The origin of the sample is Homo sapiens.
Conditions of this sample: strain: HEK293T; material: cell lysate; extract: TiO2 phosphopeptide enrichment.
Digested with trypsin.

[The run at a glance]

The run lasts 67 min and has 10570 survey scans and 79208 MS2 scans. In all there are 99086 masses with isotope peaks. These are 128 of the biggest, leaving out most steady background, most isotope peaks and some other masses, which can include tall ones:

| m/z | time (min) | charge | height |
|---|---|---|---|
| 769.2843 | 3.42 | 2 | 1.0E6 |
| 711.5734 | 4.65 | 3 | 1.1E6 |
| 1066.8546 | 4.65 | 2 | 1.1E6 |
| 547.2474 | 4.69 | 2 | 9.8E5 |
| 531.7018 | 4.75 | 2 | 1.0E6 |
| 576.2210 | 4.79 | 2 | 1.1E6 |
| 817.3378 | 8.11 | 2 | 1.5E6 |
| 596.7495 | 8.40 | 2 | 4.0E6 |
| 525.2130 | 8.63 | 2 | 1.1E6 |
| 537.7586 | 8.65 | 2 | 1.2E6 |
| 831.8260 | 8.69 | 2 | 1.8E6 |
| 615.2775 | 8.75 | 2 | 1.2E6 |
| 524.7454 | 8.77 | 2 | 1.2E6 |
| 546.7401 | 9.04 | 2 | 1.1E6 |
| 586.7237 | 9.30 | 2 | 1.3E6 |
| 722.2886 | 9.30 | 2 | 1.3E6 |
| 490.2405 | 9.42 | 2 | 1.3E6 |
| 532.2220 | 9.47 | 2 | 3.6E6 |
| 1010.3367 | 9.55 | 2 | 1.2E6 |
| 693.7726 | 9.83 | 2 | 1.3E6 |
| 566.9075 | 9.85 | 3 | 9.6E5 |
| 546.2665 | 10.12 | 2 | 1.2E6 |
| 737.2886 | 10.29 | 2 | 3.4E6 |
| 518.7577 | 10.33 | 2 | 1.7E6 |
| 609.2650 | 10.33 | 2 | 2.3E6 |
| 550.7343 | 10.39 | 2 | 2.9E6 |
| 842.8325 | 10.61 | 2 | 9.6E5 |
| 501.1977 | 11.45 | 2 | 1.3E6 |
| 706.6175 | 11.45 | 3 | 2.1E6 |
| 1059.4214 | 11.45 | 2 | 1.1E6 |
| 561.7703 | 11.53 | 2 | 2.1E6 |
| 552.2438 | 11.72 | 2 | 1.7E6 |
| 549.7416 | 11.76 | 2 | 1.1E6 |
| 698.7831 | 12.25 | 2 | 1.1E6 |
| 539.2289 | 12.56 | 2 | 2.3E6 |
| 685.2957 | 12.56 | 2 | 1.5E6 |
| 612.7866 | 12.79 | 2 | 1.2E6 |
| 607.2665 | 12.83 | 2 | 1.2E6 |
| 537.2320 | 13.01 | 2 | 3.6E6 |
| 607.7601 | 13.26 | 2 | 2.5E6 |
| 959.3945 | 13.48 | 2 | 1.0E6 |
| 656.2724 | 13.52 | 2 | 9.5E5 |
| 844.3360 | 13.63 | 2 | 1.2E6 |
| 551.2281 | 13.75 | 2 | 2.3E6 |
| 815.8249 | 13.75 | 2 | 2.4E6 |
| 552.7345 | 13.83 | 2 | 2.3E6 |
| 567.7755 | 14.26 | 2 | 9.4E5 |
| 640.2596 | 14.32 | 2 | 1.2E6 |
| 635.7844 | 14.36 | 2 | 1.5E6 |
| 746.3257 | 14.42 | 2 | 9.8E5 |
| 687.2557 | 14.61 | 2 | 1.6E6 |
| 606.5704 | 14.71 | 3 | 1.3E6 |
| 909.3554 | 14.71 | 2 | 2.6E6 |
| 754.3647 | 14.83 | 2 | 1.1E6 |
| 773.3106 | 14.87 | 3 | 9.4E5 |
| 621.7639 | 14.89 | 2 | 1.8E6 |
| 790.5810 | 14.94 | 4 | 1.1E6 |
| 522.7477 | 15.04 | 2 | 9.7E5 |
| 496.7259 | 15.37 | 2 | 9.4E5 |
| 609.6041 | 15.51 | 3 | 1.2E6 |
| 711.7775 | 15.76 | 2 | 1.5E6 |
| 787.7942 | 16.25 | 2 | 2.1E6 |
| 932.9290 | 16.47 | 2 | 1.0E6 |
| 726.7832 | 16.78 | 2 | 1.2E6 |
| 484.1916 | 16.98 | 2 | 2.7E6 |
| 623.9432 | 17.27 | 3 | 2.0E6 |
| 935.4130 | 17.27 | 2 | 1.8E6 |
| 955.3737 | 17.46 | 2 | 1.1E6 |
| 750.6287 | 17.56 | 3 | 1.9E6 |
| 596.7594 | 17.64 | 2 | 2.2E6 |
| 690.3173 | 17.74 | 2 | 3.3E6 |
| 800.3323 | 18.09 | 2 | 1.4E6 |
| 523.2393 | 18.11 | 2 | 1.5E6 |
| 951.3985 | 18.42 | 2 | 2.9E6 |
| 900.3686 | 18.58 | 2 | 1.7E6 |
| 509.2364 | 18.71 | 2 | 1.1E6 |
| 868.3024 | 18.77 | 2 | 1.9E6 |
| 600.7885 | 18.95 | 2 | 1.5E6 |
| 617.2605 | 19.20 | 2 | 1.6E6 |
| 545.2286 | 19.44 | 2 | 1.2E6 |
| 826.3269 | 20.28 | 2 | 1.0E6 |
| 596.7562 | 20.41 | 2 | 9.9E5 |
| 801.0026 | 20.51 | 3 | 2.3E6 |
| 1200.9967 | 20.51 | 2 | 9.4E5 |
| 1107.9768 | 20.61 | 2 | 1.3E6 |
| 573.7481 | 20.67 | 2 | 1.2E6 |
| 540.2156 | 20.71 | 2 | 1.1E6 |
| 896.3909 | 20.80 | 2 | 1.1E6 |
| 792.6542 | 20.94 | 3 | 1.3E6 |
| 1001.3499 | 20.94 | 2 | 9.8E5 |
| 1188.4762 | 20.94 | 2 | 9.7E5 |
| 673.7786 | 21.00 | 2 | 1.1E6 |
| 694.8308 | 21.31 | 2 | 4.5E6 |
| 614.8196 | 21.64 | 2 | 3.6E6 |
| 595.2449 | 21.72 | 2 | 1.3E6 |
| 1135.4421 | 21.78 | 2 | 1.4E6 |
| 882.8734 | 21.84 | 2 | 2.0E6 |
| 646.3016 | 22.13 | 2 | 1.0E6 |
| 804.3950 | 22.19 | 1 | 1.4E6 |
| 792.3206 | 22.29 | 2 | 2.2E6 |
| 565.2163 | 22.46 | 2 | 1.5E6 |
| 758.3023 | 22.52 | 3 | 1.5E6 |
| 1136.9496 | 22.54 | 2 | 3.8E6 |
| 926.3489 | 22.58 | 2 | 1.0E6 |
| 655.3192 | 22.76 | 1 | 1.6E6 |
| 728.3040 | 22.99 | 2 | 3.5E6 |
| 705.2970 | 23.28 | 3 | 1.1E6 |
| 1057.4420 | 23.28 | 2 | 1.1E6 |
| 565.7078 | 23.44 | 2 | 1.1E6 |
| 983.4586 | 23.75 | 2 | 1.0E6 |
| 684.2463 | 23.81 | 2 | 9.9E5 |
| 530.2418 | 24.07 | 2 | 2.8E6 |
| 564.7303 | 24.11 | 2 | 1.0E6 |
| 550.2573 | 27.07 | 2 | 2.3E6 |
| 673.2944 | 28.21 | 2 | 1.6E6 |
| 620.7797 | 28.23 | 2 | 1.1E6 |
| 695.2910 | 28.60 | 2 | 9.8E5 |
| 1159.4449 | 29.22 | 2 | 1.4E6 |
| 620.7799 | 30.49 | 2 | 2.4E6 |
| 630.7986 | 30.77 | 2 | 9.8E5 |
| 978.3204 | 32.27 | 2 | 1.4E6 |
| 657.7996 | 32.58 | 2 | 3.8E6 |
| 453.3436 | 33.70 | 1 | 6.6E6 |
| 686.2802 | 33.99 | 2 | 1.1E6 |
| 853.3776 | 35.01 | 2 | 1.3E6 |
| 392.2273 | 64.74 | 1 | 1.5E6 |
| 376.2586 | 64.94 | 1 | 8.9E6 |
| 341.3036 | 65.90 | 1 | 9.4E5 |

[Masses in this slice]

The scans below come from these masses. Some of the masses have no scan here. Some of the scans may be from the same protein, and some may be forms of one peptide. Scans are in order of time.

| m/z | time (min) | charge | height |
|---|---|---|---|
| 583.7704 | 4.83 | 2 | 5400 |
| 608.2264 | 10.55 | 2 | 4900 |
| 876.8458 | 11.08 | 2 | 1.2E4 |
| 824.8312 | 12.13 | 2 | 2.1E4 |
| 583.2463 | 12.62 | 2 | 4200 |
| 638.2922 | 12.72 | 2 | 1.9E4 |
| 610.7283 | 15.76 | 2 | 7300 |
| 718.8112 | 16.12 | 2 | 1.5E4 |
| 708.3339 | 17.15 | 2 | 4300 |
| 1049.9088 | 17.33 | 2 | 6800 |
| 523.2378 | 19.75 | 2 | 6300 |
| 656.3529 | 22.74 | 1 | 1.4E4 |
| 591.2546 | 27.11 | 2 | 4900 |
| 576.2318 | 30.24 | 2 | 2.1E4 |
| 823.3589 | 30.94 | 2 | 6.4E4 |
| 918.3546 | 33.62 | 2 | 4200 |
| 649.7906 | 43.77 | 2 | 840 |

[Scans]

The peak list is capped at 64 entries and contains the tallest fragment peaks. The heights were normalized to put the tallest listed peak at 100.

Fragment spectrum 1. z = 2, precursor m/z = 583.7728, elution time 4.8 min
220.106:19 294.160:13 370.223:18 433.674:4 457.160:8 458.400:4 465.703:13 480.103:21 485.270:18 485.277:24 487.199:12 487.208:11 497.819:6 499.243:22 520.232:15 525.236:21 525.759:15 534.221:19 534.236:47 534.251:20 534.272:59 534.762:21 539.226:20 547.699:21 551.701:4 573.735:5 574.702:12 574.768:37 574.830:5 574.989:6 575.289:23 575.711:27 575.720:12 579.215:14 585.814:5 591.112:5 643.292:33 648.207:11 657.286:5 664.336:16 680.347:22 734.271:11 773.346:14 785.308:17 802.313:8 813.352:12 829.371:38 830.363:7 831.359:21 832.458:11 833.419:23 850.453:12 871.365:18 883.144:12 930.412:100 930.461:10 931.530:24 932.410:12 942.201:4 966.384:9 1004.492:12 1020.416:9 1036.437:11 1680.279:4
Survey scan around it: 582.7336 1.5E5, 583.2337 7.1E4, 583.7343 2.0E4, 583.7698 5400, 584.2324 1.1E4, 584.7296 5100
Ions assigned: y3+ +PY[Phospho]K = 487.199 | y4+ +R = 643.292 | y6+ +GE = 829.371 | y7+ +T = 930.412 | y7++ = 465.703 | y8++ +H = 534.236 | b6+ = 680.347 | b8+ +PY[Phospho] = 1020.416 | y8-H2O++ = 525.236 | p-H2O++ = 574.768
Peptide call: VHTGERPY[Phospho]K
Estimated confidence: 99%
Lower-ranked matches: none

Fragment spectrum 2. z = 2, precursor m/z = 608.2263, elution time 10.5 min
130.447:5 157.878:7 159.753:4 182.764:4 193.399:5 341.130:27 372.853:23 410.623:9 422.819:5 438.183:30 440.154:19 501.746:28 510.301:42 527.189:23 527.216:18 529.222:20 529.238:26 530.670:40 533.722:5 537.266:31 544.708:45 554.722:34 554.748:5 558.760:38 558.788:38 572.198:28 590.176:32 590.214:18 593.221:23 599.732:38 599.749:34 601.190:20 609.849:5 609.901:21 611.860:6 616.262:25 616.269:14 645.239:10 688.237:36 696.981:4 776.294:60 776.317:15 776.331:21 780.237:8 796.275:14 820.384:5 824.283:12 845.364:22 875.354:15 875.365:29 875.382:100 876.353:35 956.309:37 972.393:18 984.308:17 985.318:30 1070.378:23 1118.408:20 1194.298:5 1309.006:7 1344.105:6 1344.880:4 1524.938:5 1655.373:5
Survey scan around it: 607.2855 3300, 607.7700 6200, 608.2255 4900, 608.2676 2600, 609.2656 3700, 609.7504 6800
Ions assigned: y4+ = 529.238 | y5+ +S = 616.262 | y6+ +C[Carbamidomethyl] = 776.294 | y7+ +V = 875.365 | y7++ = 438.183 | y8+ +Y[Phospho] = 1118.408 | b3+ +PY[Phospho]V = 440.154 | b6+ +C[Carbamidomethyl]SH = 824.283 | b7+ +C[Carbamidomethyl] = 984.308
Peptide call: PY[Phospho]VC[Carbamidomethyl]SHC[Carbamidomethyl]GR
Estimated confidence: 99%
Lower-ranked matches: none

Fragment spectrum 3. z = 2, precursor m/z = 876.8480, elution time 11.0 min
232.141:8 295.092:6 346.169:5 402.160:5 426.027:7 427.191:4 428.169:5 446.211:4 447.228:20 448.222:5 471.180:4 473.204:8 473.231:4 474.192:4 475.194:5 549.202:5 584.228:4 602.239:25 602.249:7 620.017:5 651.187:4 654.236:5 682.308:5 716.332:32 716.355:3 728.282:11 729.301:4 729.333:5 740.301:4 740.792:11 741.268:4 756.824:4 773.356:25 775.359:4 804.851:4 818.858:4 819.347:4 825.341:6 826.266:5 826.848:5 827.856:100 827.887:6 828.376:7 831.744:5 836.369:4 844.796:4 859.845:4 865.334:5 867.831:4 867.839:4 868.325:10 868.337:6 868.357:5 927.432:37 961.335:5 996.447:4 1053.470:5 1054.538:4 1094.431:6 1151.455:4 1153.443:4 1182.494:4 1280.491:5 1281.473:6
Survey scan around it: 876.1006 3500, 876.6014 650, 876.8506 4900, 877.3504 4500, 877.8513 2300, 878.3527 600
Ions assigned: y2+ +GR = 232.141 | y4+ +SQ = 447.228 | y7+ +PGD = 716.332 | y8+ +G = 773.356 | y10+ +PG = 927.432 | y11+ +S[Phospho] = 1094.431 | y12+ +G = 1151.455 | y13+ +E = 1280.491 | y15++ +QA = 740.301 | b4+ = 402.160 | b5+ +A = 473.204 | b6+ +E = 602.239 | b8+ +GS[Phospho] = 826.266 | y6-NH3+ = 602.249 | y11-H3PO4+ = 996.447 | y12-H3PO4+ = 1053.470 | b6-H2O+ = 584.228 | b8-H3PO4+ = 728.282 | b9-H3PO4+ = 825.341 | p-H3PO4++ = 827.856 | p-H2O++ = 867.839 | p-NH3++ = 868.337
Peptide call: SGEQAEGS[Phospho]PGGPGDSQGR
Estimated confidence: 99%
Lower-ranked matches: none

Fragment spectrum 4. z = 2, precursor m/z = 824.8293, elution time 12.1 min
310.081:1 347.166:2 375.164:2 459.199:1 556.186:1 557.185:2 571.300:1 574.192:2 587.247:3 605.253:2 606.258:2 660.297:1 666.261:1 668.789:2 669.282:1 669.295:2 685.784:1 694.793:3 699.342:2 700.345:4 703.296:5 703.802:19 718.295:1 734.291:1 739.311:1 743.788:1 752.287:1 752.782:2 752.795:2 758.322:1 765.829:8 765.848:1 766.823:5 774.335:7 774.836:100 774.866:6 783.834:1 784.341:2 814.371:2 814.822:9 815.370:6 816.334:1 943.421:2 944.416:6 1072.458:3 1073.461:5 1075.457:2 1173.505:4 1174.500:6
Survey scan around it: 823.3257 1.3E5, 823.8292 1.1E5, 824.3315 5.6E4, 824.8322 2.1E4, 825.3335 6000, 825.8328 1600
Ions assigned: y7+ = 944.416 | y8+ +M = 1075.457 | b5+ = 574.192 | y12-H2O++ = 734.291 | b4-H3PO4+ = 375.164 | b5-H2O+ = 556.186
Peptide call: YGT[Phospho]ATMT[Phospho]NVFLDR
Estimated confidence: 70%
Lower-ranked matches: Y[Phospho]GTATMT[Phospho]NVFLDR [10%]; YGTAT[Phospho]MT[Phospho]NVFLDR [10%]
These differ only in where the modification sits.

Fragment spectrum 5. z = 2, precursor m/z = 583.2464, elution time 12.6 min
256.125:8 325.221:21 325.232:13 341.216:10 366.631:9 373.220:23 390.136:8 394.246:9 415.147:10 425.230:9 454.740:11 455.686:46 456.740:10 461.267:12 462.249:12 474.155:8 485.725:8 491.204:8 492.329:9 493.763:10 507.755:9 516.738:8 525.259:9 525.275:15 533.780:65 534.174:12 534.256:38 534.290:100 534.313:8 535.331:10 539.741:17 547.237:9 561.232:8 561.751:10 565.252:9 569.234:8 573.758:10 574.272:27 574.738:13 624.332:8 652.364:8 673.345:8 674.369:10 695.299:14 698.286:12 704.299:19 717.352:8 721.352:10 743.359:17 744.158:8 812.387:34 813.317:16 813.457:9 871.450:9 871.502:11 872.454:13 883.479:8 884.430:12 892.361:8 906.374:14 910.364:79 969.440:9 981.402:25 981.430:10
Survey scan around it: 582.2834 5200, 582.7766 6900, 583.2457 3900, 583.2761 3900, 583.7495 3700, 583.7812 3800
Ions assigned: y3+ +PTR = 373.220 | y6+ +SAS[Phospho] = 698.286 | y7+ +D = 813.317 | y8+ +P = 910.364 | y8++ = 455.686 | y9+ +A = 981.402 | y9++ = 491.204 | y8-H3PO4+ = 812.387 | y8-H2O+ = 892.361 | b8-H3PO4+ = 695.299 | p-H3PO4++ = 534.256 | p-NH3++ = 574.738
Peptide call: SPAPDSAS[Phospho]PTR
Estimated confidence: 80%
Lower-ranked matches: SPAPDS[Phospho]ASPTR [15%]
These differ only in where the modification sits.

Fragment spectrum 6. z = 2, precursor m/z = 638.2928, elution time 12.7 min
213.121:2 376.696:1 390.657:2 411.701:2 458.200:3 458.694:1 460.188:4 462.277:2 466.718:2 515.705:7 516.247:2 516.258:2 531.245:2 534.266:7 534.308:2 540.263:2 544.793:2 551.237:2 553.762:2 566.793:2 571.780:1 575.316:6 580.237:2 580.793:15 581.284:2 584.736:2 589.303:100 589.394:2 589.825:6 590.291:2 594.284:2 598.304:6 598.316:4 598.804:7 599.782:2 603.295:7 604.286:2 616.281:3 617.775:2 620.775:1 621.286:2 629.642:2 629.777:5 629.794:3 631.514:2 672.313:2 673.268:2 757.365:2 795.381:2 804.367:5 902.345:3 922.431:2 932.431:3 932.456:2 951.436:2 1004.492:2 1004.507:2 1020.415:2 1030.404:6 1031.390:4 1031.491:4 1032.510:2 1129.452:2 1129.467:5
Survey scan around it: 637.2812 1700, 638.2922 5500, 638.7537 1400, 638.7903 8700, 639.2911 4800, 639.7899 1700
Ions assigned: y5+ = 575.316 | y8+ +YDS[Phospho] = 1020.415 | b4+ = 534.266 | b7+ +S[Phospho]SN = 902.345 | b8+ +Q = 1030.404 | b8++ = 515.705 | b9+ +V = 1129.467 | y8-H3PO4+ = 922.431 | y9-NH3++ = 580.237 | b4-H2O+ = 516.258 | b5-H3PO4+ = 603.295 | b7-H3PO4+ = 804.367 | b8-H3PO4+ = 932.431 | b8-H3PO4++ = 466.718 | b9-H3PO4+ = 1031.491 | b9-H3PO4++ = 516.247 | p-H3PO4++ = 589.303 | p-NH3++ = 629.777
Peptide call: VRYDS[Phospho]SNQVK
Estimated confidence: 98%
Lower-ranked matches: none

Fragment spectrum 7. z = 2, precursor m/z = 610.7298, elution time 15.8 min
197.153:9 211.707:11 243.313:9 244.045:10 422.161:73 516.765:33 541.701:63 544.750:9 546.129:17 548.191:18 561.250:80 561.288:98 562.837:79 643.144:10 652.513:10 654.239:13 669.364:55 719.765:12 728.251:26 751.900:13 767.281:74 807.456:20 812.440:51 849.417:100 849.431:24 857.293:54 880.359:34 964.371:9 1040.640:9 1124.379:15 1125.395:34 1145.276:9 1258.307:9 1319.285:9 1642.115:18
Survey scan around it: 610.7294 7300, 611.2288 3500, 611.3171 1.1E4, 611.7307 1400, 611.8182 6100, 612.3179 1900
Ions assigned: y6+ = 767.281 | y7+ +I = 880.359 | b5+ = 728.251 | b6+ +E = 857.293
Peptide call: PY[Phospho]IC[Carbamidomethyl]NEC[Carbamidomethyl]GK
Estimated confidence: 35%
Lower-ranked matches: RPFC[Carbamidomethyl]S[Phospho]EGC[Carbamidomethyl]K [25%]
Different peptides fit this precursor.

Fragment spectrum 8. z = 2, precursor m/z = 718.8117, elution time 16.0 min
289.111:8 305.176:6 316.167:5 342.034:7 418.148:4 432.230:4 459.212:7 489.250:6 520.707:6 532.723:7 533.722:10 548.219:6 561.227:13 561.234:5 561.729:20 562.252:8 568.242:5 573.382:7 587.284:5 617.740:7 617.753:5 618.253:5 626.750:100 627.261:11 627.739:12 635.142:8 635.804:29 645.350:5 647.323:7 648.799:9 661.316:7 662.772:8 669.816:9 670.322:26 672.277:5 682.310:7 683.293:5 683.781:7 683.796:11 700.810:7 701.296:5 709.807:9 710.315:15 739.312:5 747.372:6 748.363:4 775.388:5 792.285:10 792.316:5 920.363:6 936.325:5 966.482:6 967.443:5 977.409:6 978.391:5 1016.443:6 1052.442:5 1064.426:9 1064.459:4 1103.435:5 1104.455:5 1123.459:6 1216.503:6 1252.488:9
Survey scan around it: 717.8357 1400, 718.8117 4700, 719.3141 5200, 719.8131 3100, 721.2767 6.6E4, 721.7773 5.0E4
Ions assigned: y3+ +TGK = 305.176 | y4+ +Y[Phospho] = 548.219 | y6+ +ED = 792.285 | y7+ +K = 920.363 | y8+ +G = 977.409 | y9+ +S = 1064.426 | y9++ = 532.723 | y10++ +G = 561.227 | y11+ +M = 1252.488 | y11++ = 626.750 | y12++ +I = 683.293 | b3+ +AIM = 316.167 | b7+ = 645.350 | y10-H2O+ = 1103.435 | y11-H2O++ = 617.740 | p-H3PO4++ = 669.816 | p-H2O++ = 709.807
Peptide call: AIMGSGKEDY[Phospho]TGK
Estimated confidence: 99%
Lower-ranked matches: none

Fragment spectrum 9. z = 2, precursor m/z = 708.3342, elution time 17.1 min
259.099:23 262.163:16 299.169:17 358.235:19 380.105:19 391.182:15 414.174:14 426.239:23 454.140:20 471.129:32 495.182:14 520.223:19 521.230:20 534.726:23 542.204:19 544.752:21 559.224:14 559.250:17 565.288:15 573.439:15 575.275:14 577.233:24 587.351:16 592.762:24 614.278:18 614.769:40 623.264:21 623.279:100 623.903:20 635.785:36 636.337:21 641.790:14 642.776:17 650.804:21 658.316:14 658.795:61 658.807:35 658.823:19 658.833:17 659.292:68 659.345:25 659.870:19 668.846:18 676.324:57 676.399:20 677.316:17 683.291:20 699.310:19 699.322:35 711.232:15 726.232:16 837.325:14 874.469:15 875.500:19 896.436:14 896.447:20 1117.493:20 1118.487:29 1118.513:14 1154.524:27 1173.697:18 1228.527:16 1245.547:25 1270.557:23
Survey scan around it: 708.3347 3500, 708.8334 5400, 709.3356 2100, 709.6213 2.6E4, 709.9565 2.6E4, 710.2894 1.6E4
Ions assigned: y3+ +EDK = 391.182 | y4+ +E = 520.223 | y5+ +R = 676.324 | y7+ +VV = 874.469 | y8+ +Y[Phospho] = 1117.493 | y8++ = 559.250 | y9+ +Q = 1245.547 | y9++ = 623.279 | y10++ +A = 658.795 | b3+ +VAQ = 299.169 | b4+ +Y[Phospho] = 542.204 | b7+ +VVR = 896.436 | b9+ +EE = 1154.524 | y5-H2O+ = 658.316 | y5-NH3+ = 659.292 | y9-NH3+ = 1228.527 | y9-H2O++ = 614.278 | y9-NH3++ = 614.769 | b5-H2O+ = 623.264 | p-H3PO4++ = 659.345 | p-H2O++ = 699.322
Peptide call: VAQY[Phospho]VVREEDK
Estimated confidence: 99%
Lower-ranked matches: none

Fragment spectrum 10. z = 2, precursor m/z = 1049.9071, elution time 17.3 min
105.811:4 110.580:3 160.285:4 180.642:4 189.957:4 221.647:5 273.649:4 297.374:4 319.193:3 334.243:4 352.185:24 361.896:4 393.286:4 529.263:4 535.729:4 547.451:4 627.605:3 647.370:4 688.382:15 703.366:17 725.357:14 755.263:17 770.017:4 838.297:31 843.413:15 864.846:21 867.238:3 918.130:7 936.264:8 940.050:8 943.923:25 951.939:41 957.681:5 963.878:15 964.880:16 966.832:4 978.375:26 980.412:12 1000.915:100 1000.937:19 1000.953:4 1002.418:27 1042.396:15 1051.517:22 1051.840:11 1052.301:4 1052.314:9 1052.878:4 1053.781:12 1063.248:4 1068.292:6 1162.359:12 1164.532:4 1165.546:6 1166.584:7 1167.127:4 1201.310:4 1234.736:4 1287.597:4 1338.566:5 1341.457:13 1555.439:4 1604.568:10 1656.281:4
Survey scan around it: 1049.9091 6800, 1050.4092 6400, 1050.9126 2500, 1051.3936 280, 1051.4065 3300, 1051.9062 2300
Ions assigned: y6+ = 725.357 | b6+ = 755.263 | b7+ +T[Phospho] = 936.264 | b9+ +PE = 1162.359 | b7-H3PO4+ = 838.297 | p-H3PO4++ = 1000.915
Peptide call: S[Phospho]SSPC[Carbamidomethyl]RT[Phospho]PEPDNDAHLR
Estimated confidence: 35%
Lower-ranked matches: SSS[Phospho]PC[Carbamidomethyl]RT[Phospho]PEPDNDAHLR [20%]; SS[Phospho]SPC[Carbamidomethyl]RT[Phospho]PEPDNDAHLR [15%]; S[Phospho]SS[Phospho]PC[Carbamidomethyl]RTPEPDNDAHLR [10%]
These differ only in where the modification sits.

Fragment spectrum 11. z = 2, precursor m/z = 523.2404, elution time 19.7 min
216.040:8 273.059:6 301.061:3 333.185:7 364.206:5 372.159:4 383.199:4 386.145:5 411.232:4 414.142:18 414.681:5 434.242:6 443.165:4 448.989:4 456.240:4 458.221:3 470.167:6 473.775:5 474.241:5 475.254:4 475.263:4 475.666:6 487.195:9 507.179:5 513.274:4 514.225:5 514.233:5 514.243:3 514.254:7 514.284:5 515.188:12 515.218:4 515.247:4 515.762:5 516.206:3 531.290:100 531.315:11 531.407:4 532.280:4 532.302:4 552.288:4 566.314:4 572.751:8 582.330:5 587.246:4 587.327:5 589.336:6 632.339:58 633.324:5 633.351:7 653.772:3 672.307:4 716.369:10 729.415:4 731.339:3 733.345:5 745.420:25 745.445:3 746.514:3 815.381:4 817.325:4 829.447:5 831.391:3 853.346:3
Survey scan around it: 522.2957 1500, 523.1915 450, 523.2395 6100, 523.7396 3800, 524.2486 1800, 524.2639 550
Ions assigned: y3+ +SAR = 333.185 | y4+ +T = 434.242 | y5+ +P = 531.290 | y6+ +T = 632.339 | y7+ +L = 745.420 | b2+ +GY[Phospho] = 301.061 | b3+ +L = 414.142 | b4+ +T = 515.188 | y5-H2O+ = 513.274 | y5-NH3+ = 514.254 | y7-H2O++ = 364.206 | b8-H2O+ = 853.346 | a2+ = 273.059 | a3+ = 386.145 | a4+ = 487.195 | p-H2O++ = 514.233
Peptide call: GY[Phospho]LTPTSAR
Estimated confidence: 99%
Lower-ranked matches: none

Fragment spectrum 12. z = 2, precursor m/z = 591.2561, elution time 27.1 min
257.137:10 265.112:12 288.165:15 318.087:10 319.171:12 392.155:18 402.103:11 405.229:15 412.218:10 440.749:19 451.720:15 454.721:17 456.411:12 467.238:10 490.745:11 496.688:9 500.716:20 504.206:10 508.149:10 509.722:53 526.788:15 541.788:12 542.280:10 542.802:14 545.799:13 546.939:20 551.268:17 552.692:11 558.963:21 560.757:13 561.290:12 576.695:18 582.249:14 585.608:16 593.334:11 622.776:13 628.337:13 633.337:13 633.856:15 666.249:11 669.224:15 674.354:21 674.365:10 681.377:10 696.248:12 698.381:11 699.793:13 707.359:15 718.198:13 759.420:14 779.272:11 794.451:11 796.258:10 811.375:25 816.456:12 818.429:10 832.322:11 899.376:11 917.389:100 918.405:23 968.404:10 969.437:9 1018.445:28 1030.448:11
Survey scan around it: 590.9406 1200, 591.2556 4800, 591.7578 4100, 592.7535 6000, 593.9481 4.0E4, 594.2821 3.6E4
Ions assigned: y6+ = 674.365 | y7+ +Y[Phospho] = 917.389 | y8+ +T = 1018.445 | y8++ = 509.722 | b3+ +YTY[Phospho] = 508.149 | y8-H2O++ = 500.716 | p-H2O++ = 582.249
Peptide call: YTY[Phospho]GVNAWK
Estimated confidence: 90%
Lower-ranked matches: none

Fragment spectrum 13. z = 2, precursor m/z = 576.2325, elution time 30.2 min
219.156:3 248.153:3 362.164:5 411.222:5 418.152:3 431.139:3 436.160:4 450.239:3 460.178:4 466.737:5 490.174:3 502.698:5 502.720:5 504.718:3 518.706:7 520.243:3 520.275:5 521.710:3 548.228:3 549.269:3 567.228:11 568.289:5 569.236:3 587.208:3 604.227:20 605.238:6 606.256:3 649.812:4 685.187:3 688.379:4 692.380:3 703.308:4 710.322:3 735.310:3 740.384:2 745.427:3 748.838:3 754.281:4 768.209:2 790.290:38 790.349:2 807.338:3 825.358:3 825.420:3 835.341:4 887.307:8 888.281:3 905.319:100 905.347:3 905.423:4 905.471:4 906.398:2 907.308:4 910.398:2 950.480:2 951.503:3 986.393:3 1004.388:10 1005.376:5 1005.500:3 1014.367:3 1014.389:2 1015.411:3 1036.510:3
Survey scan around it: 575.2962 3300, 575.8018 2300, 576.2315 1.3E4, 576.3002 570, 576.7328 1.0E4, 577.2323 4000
Ions assigned: y2+ +Y[Phospho]R = 418.152 | y3+ +W = 604.227 | y5+ +GE = 790.290 | y6+ +D = 905.319 | y7+ +V = 1004.388 | y7++ = 502.698 | b5+ = 548.228 | y3-NH3+ = 587.208 | y6-H2O+ = 887.307 | a5+ = 520.243 | p-H2O++ = 567.228
Peptide call: FVDGEWY[Phospho]R
Estimated confidence: 99%
Lower-ranked matches: none

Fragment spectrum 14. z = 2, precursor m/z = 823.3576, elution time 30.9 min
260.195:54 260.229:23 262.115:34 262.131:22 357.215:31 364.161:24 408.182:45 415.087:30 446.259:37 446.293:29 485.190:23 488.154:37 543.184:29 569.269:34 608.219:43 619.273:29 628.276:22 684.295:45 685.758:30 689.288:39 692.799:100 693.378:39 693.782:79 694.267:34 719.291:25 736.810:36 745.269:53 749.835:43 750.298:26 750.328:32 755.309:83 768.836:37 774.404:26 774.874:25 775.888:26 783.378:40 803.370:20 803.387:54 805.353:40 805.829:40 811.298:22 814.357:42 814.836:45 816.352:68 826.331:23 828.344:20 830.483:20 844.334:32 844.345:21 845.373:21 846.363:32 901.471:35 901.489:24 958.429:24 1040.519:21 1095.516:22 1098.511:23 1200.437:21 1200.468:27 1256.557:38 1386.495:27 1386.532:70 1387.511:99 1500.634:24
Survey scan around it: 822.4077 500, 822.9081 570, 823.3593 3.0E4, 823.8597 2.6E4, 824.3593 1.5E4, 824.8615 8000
Ions assigned: y2+ +IK = 260.195 | y4+ +AD = 446.259 | y5+ +Y[Phospho] = 689.288 | y9+ = 1095.516 | y10++ +C[Carbamidomethyl] = 628.276 | y11++ +E = 692.799 | y12++ +N = 749.835 | b2+ +FN = 262.115 | b5+ +EC[Carbamidomethyl]G = 608.219 | b6+ +H = 745.269 | b7+ +V = 844.345 | b9+ +LY[Phospho] = 1200.468 | b11+ +AD = 1386.532 | b12++ +I = 750.298 | y3-H2O+ = 357.215 | y10-H2O++ = 619.273 | y11-NH3++ = 684.295 | b7-H2O+ = 826.331 | p-H2O++ = 814.357 | p-NH3++ = 814.836 | int. LY[Phospho]AD = 543.184
Peptide call: FNEC[Carbamidomethyl]GHVLY[Phospho]ADIK
Estimated confidence: 99%
Lower-ranked matches: none

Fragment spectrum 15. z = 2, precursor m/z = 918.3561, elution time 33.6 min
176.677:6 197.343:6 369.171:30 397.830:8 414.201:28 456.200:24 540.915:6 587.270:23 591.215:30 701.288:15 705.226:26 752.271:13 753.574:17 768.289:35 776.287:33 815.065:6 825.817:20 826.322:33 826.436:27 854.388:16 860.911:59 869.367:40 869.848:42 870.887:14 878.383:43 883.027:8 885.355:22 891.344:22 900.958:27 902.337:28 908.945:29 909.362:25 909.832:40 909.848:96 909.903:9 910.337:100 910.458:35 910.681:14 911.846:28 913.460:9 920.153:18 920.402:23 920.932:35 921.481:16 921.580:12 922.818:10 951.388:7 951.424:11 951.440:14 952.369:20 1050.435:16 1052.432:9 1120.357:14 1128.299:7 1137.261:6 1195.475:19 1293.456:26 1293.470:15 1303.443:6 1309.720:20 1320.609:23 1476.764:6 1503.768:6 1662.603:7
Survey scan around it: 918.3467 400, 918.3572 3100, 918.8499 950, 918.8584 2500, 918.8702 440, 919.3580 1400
Ions assigned: y6+ = 951.388 | y7+ +V = 1050.435 | y8+ +Y[Phospho] = 1293.470 | y10++ +EE = 776.287 | y11++ +V = 825.817 | b4+ = 414.201 | b7+ +EY[Phospho]V = 885.355 | p-H3PO4++ = 869.367 | p-H2O++ = 909.362 | p-NH3++ = 909.848 | y11++ isotope = 826.322
Peptide call: NAVEEY[Phospho]VY[Phospho]DFRDR
Estimated confidence: 98%
Lower-ranked matches: none

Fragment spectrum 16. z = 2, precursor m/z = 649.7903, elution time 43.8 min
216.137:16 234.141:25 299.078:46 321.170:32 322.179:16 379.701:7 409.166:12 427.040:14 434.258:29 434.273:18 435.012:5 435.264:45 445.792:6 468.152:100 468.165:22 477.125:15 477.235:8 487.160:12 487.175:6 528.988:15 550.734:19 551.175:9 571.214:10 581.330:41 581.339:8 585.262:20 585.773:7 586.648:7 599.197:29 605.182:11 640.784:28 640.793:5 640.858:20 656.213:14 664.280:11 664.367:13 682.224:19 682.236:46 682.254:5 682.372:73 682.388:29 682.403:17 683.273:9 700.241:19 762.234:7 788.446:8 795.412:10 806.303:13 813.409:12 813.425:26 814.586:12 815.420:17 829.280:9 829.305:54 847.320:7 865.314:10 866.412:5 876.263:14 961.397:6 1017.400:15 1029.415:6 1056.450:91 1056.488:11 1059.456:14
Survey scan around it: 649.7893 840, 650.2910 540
Ions assigned: y2+ +SK = 234.141 | y3+ +S = 321.170 | y4+ +L = 434.258 | y5+ +F = 581.330 | y6+ +T = 682.372 | y7+ +M = 813.425 | y8+ +Y[Phospho] = 1056.450 | y9++ +I = 585.262 | b6+ = 865.314 | y2-H2O+ = 216.137 | y6-H2O+ = 664.367 | y7-H2O+ = 795.412 | b3-H2O+ = 468.152 | b4-H2O+ = 599.197 | b5-H2O+ = 700.241 | b6-H2O+ = 847.320 | p-H2O++ = 640.784
Peptide call: EIY[Phospho]MTFLSSK
Estimated confidence: 99%
Lower-ranked matches: none

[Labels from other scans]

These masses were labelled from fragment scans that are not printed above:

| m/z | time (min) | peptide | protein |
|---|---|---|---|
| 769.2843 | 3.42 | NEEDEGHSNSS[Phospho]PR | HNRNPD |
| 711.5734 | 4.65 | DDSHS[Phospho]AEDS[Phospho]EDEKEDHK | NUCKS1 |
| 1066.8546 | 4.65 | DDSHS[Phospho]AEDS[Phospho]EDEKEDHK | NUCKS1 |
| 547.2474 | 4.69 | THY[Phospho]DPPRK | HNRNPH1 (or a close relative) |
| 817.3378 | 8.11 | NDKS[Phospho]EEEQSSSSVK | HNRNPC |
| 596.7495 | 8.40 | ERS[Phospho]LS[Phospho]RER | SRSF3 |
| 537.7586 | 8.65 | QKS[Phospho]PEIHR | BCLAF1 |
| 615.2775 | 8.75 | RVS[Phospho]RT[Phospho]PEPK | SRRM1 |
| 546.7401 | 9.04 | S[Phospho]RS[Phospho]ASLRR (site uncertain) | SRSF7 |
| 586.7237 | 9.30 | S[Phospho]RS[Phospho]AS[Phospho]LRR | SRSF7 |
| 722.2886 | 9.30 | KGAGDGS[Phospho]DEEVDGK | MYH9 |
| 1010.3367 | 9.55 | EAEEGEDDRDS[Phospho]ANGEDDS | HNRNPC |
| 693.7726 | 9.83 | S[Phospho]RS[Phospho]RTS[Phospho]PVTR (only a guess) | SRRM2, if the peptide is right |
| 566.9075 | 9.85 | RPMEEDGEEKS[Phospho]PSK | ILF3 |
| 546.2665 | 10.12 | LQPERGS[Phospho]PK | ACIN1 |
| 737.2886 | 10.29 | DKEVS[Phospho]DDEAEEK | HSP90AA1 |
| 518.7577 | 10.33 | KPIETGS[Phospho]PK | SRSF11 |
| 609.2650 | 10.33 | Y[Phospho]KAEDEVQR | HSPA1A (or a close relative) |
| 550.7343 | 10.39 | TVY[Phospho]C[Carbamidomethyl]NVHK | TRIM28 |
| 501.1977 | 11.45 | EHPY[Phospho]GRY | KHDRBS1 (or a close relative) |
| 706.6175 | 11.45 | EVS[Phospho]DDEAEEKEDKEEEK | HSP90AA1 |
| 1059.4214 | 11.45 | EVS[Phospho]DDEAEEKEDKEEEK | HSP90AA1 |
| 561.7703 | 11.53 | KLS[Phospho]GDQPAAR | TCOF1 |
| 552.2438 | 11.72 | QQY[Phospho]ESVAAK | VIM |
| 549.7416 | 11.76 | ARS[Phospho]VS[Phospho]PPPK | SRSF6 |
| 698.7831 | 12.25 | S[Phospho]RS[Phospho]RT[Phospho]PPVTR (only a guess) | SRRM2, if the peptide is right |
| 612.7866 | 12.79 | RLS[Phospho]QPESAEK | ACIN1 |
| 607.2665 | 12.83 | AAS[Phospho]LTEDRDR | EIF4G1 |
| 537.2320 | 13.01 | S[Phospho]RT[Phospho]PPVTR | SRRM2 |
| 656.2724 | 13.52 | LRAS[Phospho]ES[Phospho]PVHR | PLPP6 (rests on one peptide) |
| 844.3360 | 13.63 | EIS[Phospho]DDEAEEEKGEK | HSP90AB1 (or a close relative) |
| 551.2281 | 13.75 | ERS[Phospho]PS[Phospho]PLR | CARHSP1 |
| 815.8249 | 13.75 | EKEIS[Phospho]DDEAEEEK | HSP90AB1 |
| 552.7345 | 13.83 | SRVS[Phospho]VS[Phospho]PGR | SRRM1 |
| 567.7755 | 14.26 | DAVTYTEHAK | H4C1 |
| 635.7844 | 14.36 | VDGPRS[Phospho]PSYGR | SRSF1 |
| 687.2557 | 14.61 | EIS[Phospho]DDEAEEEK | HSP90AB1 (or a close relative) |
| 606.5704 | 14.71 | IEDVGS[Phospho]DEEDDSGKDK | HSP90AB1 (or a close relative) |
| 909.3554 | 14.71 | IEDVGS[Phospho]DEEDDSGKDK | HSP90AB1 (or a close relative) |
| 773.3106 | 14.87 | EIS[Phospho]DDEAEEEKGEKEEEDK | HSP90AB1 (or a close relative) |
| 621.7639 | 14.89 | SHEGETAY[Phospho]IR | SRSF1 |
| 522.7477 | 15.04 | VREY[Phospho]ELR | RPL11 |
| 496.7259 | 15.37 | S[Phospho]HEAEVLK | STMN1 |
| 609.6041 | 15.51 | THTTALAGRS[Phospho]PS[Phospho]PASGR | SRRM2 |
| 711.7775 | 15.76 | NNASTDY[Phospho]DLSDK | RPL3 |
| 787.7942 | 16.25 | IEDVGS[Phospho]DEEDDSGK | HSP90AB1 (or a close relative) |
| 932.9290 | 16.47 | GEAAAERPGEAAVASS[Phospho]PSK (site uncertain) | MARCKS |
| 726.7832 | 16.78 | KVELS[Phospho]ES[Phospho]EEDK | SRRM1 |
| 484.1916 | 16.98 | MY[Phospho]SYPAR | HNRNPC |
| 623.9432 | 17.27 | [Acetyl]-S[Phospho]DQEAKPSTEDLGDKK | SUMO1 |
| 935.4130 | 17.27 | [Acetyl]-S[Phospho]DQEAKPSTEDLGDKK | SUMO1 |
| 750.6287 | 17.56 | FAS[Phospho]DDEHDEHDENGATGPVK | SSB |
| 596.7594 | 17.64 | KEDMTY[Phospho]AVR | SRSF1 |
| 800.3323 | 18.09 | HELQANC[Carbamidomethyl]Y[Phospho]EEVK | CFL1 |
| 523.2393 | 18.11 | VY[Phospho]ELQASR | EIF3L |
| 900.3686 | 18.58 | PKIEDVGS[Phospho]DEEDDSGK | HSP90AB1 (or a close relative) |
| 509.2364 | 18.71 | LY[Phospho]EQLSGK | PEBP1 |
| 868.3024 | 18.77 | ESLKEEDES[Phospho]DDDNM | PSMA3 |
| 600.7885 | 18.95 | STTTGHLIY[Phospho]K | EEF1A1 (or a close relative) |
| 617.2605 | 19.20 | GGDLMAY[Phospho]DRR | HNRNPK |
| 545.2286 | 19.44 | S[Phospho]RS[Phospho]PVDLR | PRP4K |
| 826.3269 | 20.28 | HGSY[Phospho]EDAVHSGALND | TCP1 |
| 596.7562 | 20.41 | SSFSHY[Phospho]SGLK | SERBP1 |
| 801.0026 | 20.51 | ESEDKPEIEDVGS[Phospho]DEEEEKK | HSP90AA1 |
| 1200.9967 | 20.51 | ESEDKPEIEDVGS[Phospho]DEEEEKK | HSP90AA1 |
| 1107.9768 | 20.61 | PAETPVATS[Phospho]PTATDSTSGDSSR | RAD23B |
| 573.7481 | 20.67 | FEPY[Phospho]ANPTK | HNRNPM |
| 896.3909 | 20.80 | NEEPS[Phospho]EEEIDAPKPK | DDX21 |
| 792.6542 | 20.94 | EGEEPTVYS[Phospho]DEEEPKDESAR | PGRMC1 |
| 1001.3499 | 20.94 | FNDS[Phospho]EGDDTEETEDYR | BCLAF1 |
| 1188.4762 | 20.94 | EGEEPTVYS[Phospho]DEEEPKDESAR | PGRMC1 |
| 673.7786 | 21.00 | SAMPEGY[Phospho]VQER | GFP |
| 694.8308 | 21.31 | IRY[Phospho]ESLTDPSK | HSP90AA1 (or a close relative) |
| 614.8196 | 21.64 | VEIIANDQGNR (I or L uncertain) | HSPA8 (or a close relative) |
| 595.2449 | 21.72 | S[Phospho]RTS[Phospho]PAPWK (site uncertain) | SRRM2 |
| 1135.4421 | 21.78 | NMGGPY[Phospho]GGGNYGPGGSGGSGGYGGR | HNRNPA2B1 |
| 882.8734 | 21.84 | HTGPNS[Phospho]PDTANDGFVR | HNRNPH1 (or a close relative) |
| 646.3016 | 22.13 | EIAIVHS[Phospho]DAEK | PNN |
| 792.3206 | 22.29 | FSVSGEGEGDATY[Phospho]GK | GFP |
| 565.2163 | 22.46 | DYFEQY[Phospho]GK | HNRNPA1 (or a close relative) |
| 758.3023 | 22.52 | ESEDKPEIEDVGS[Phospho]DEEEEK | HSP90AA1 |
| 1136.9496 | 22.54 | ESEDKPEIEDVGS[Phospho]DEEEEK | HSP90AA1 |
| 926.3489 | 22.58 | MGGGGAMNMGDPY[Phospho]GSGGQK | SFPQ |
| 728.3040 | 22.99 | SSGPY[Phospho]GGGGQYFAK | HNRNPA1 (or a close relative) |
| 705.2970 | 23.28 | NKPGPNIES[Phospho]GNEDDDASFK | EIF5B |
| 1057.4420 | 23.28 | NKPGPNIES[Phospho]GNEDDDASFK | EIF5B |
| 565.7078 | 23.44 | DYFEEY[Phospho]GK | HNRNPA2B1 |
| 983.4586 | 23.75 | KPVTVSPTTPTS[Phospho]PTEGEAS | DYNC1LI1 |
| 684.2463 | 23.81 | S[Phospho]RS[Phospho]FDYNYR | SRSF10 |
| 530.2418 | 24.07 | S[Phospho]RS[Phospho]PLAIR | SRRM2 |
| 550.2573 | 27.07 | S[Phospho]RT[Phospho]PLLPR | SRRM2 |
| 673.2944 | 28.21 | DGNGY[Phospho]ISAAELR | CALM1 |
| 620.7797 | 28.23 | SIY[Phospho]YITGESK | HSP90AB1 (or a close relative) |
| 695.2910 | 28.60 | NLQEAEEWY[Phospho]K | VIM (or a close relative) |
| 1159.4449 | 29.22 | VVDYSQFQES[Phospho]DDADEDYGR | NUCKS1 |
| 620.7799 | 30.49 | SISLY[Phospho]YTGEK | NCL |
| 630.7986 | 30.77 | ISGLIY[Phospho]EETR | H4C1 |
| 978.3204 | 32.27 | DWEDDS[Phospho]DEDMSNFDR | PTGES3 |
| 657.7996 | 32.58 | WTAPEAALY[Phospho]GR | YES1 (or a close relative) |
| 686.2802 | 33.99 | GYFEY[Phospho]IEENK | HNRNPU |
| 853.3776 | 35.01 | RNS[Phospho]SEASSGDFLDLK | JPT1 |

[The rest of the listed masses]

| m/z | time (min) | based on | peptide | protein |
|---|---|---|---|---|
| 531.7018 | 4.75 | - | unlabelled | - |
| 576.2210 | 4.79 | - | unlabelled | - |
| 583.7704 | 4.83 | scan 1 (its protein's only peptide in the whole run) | VHTGERPY[Phospho]K | ZNF417 (or a close relative) (rests on one peptide) |
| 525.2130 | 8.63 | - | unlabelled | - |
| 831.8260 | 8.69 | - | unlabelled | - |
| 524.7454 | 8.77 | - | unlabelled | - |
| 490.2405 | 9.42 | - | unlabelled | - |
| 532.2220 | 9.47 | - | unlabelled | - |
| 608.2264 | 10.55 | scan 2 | PY[Phospho]VC[Carbamidomethyl]SHC[Carbamidomethyl]GR | ZNF589 |
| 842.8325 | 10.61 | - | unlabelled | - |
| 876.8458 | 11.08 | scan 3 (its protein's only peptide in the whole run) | SGEQAEGS[Phospho]PGGPGDSQGR | CDKN1A (rests on one peptide) |
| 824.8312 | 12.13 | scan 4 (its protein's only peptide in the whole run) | YGT[Phospho]ATMT[Phospho]NVFLDR (site uncertain) | PPP2R3C (rests on one peptide) |
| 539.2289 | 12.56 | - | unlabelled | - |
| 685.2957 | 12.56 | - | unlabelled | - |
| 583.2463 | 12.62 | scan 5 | SPAPDSAS[Phospho]PTR (site uncertain) | TBX2 |
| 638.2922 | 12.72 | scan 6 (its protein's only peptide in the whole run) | VRYDS[Phospho]SNQVK | MBD3 (rests on one peptide) |
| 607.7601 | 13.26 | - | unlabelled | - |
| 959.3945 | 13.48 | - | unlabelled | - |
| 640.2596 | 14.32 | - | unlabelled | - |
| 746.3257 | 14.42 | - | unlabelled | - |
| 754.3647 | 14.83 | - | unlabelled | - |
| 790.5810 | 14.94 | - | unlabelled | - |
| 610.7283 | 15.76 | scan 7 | PY[Phospho]IC[Carbamidomethyl]NEC[Carbamidomethyl]GK (only a guess) | - |
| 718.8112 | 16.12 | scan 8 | AIMGSGKEDY[Phospho]TGK | SMS |
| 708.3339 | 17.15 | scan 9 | VAQY[Phospho]VVREEDK | CHD3 |
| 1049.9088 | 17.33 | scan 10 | S[Phospho]SSPC[Carbamidomethyl]RT[Phospho]PEPDNDAHLR (only a guess) | USP20, if the peptide is right |
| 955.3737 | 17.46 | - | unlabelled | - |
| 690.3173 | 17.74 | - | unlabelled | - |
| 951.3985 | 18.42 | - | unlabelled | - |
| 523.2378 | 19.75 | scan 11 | GY[Phospho]LTPTSAR | POLR1A |
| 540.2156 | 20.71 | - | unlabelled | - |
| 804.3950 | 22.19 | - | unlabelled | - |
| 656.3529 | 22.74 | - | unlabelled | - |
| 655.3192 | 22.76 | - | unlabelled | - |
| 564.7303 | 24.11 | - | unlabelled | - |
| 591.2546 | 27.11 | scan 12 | YTY[Phospho]GVNAWK | ZMYM2 |
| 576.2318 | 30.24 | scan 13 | FVDGEWY[Phospho]R | SND1 |
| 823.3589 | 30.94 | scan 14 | FNEC[Carbamidomethyl]GHVLY[Phospho]ADIK | HNRNPM |
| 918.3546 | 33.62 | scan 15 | NAVEEY[Phospho]VY[Phospho]DFRDR | HSPA4L |
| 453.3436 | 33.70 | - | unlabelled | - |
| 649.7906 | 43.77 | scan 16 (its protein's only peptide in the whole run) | EIY[Phospho]MTFLSSK | RGS10 (rests on one peptide) |
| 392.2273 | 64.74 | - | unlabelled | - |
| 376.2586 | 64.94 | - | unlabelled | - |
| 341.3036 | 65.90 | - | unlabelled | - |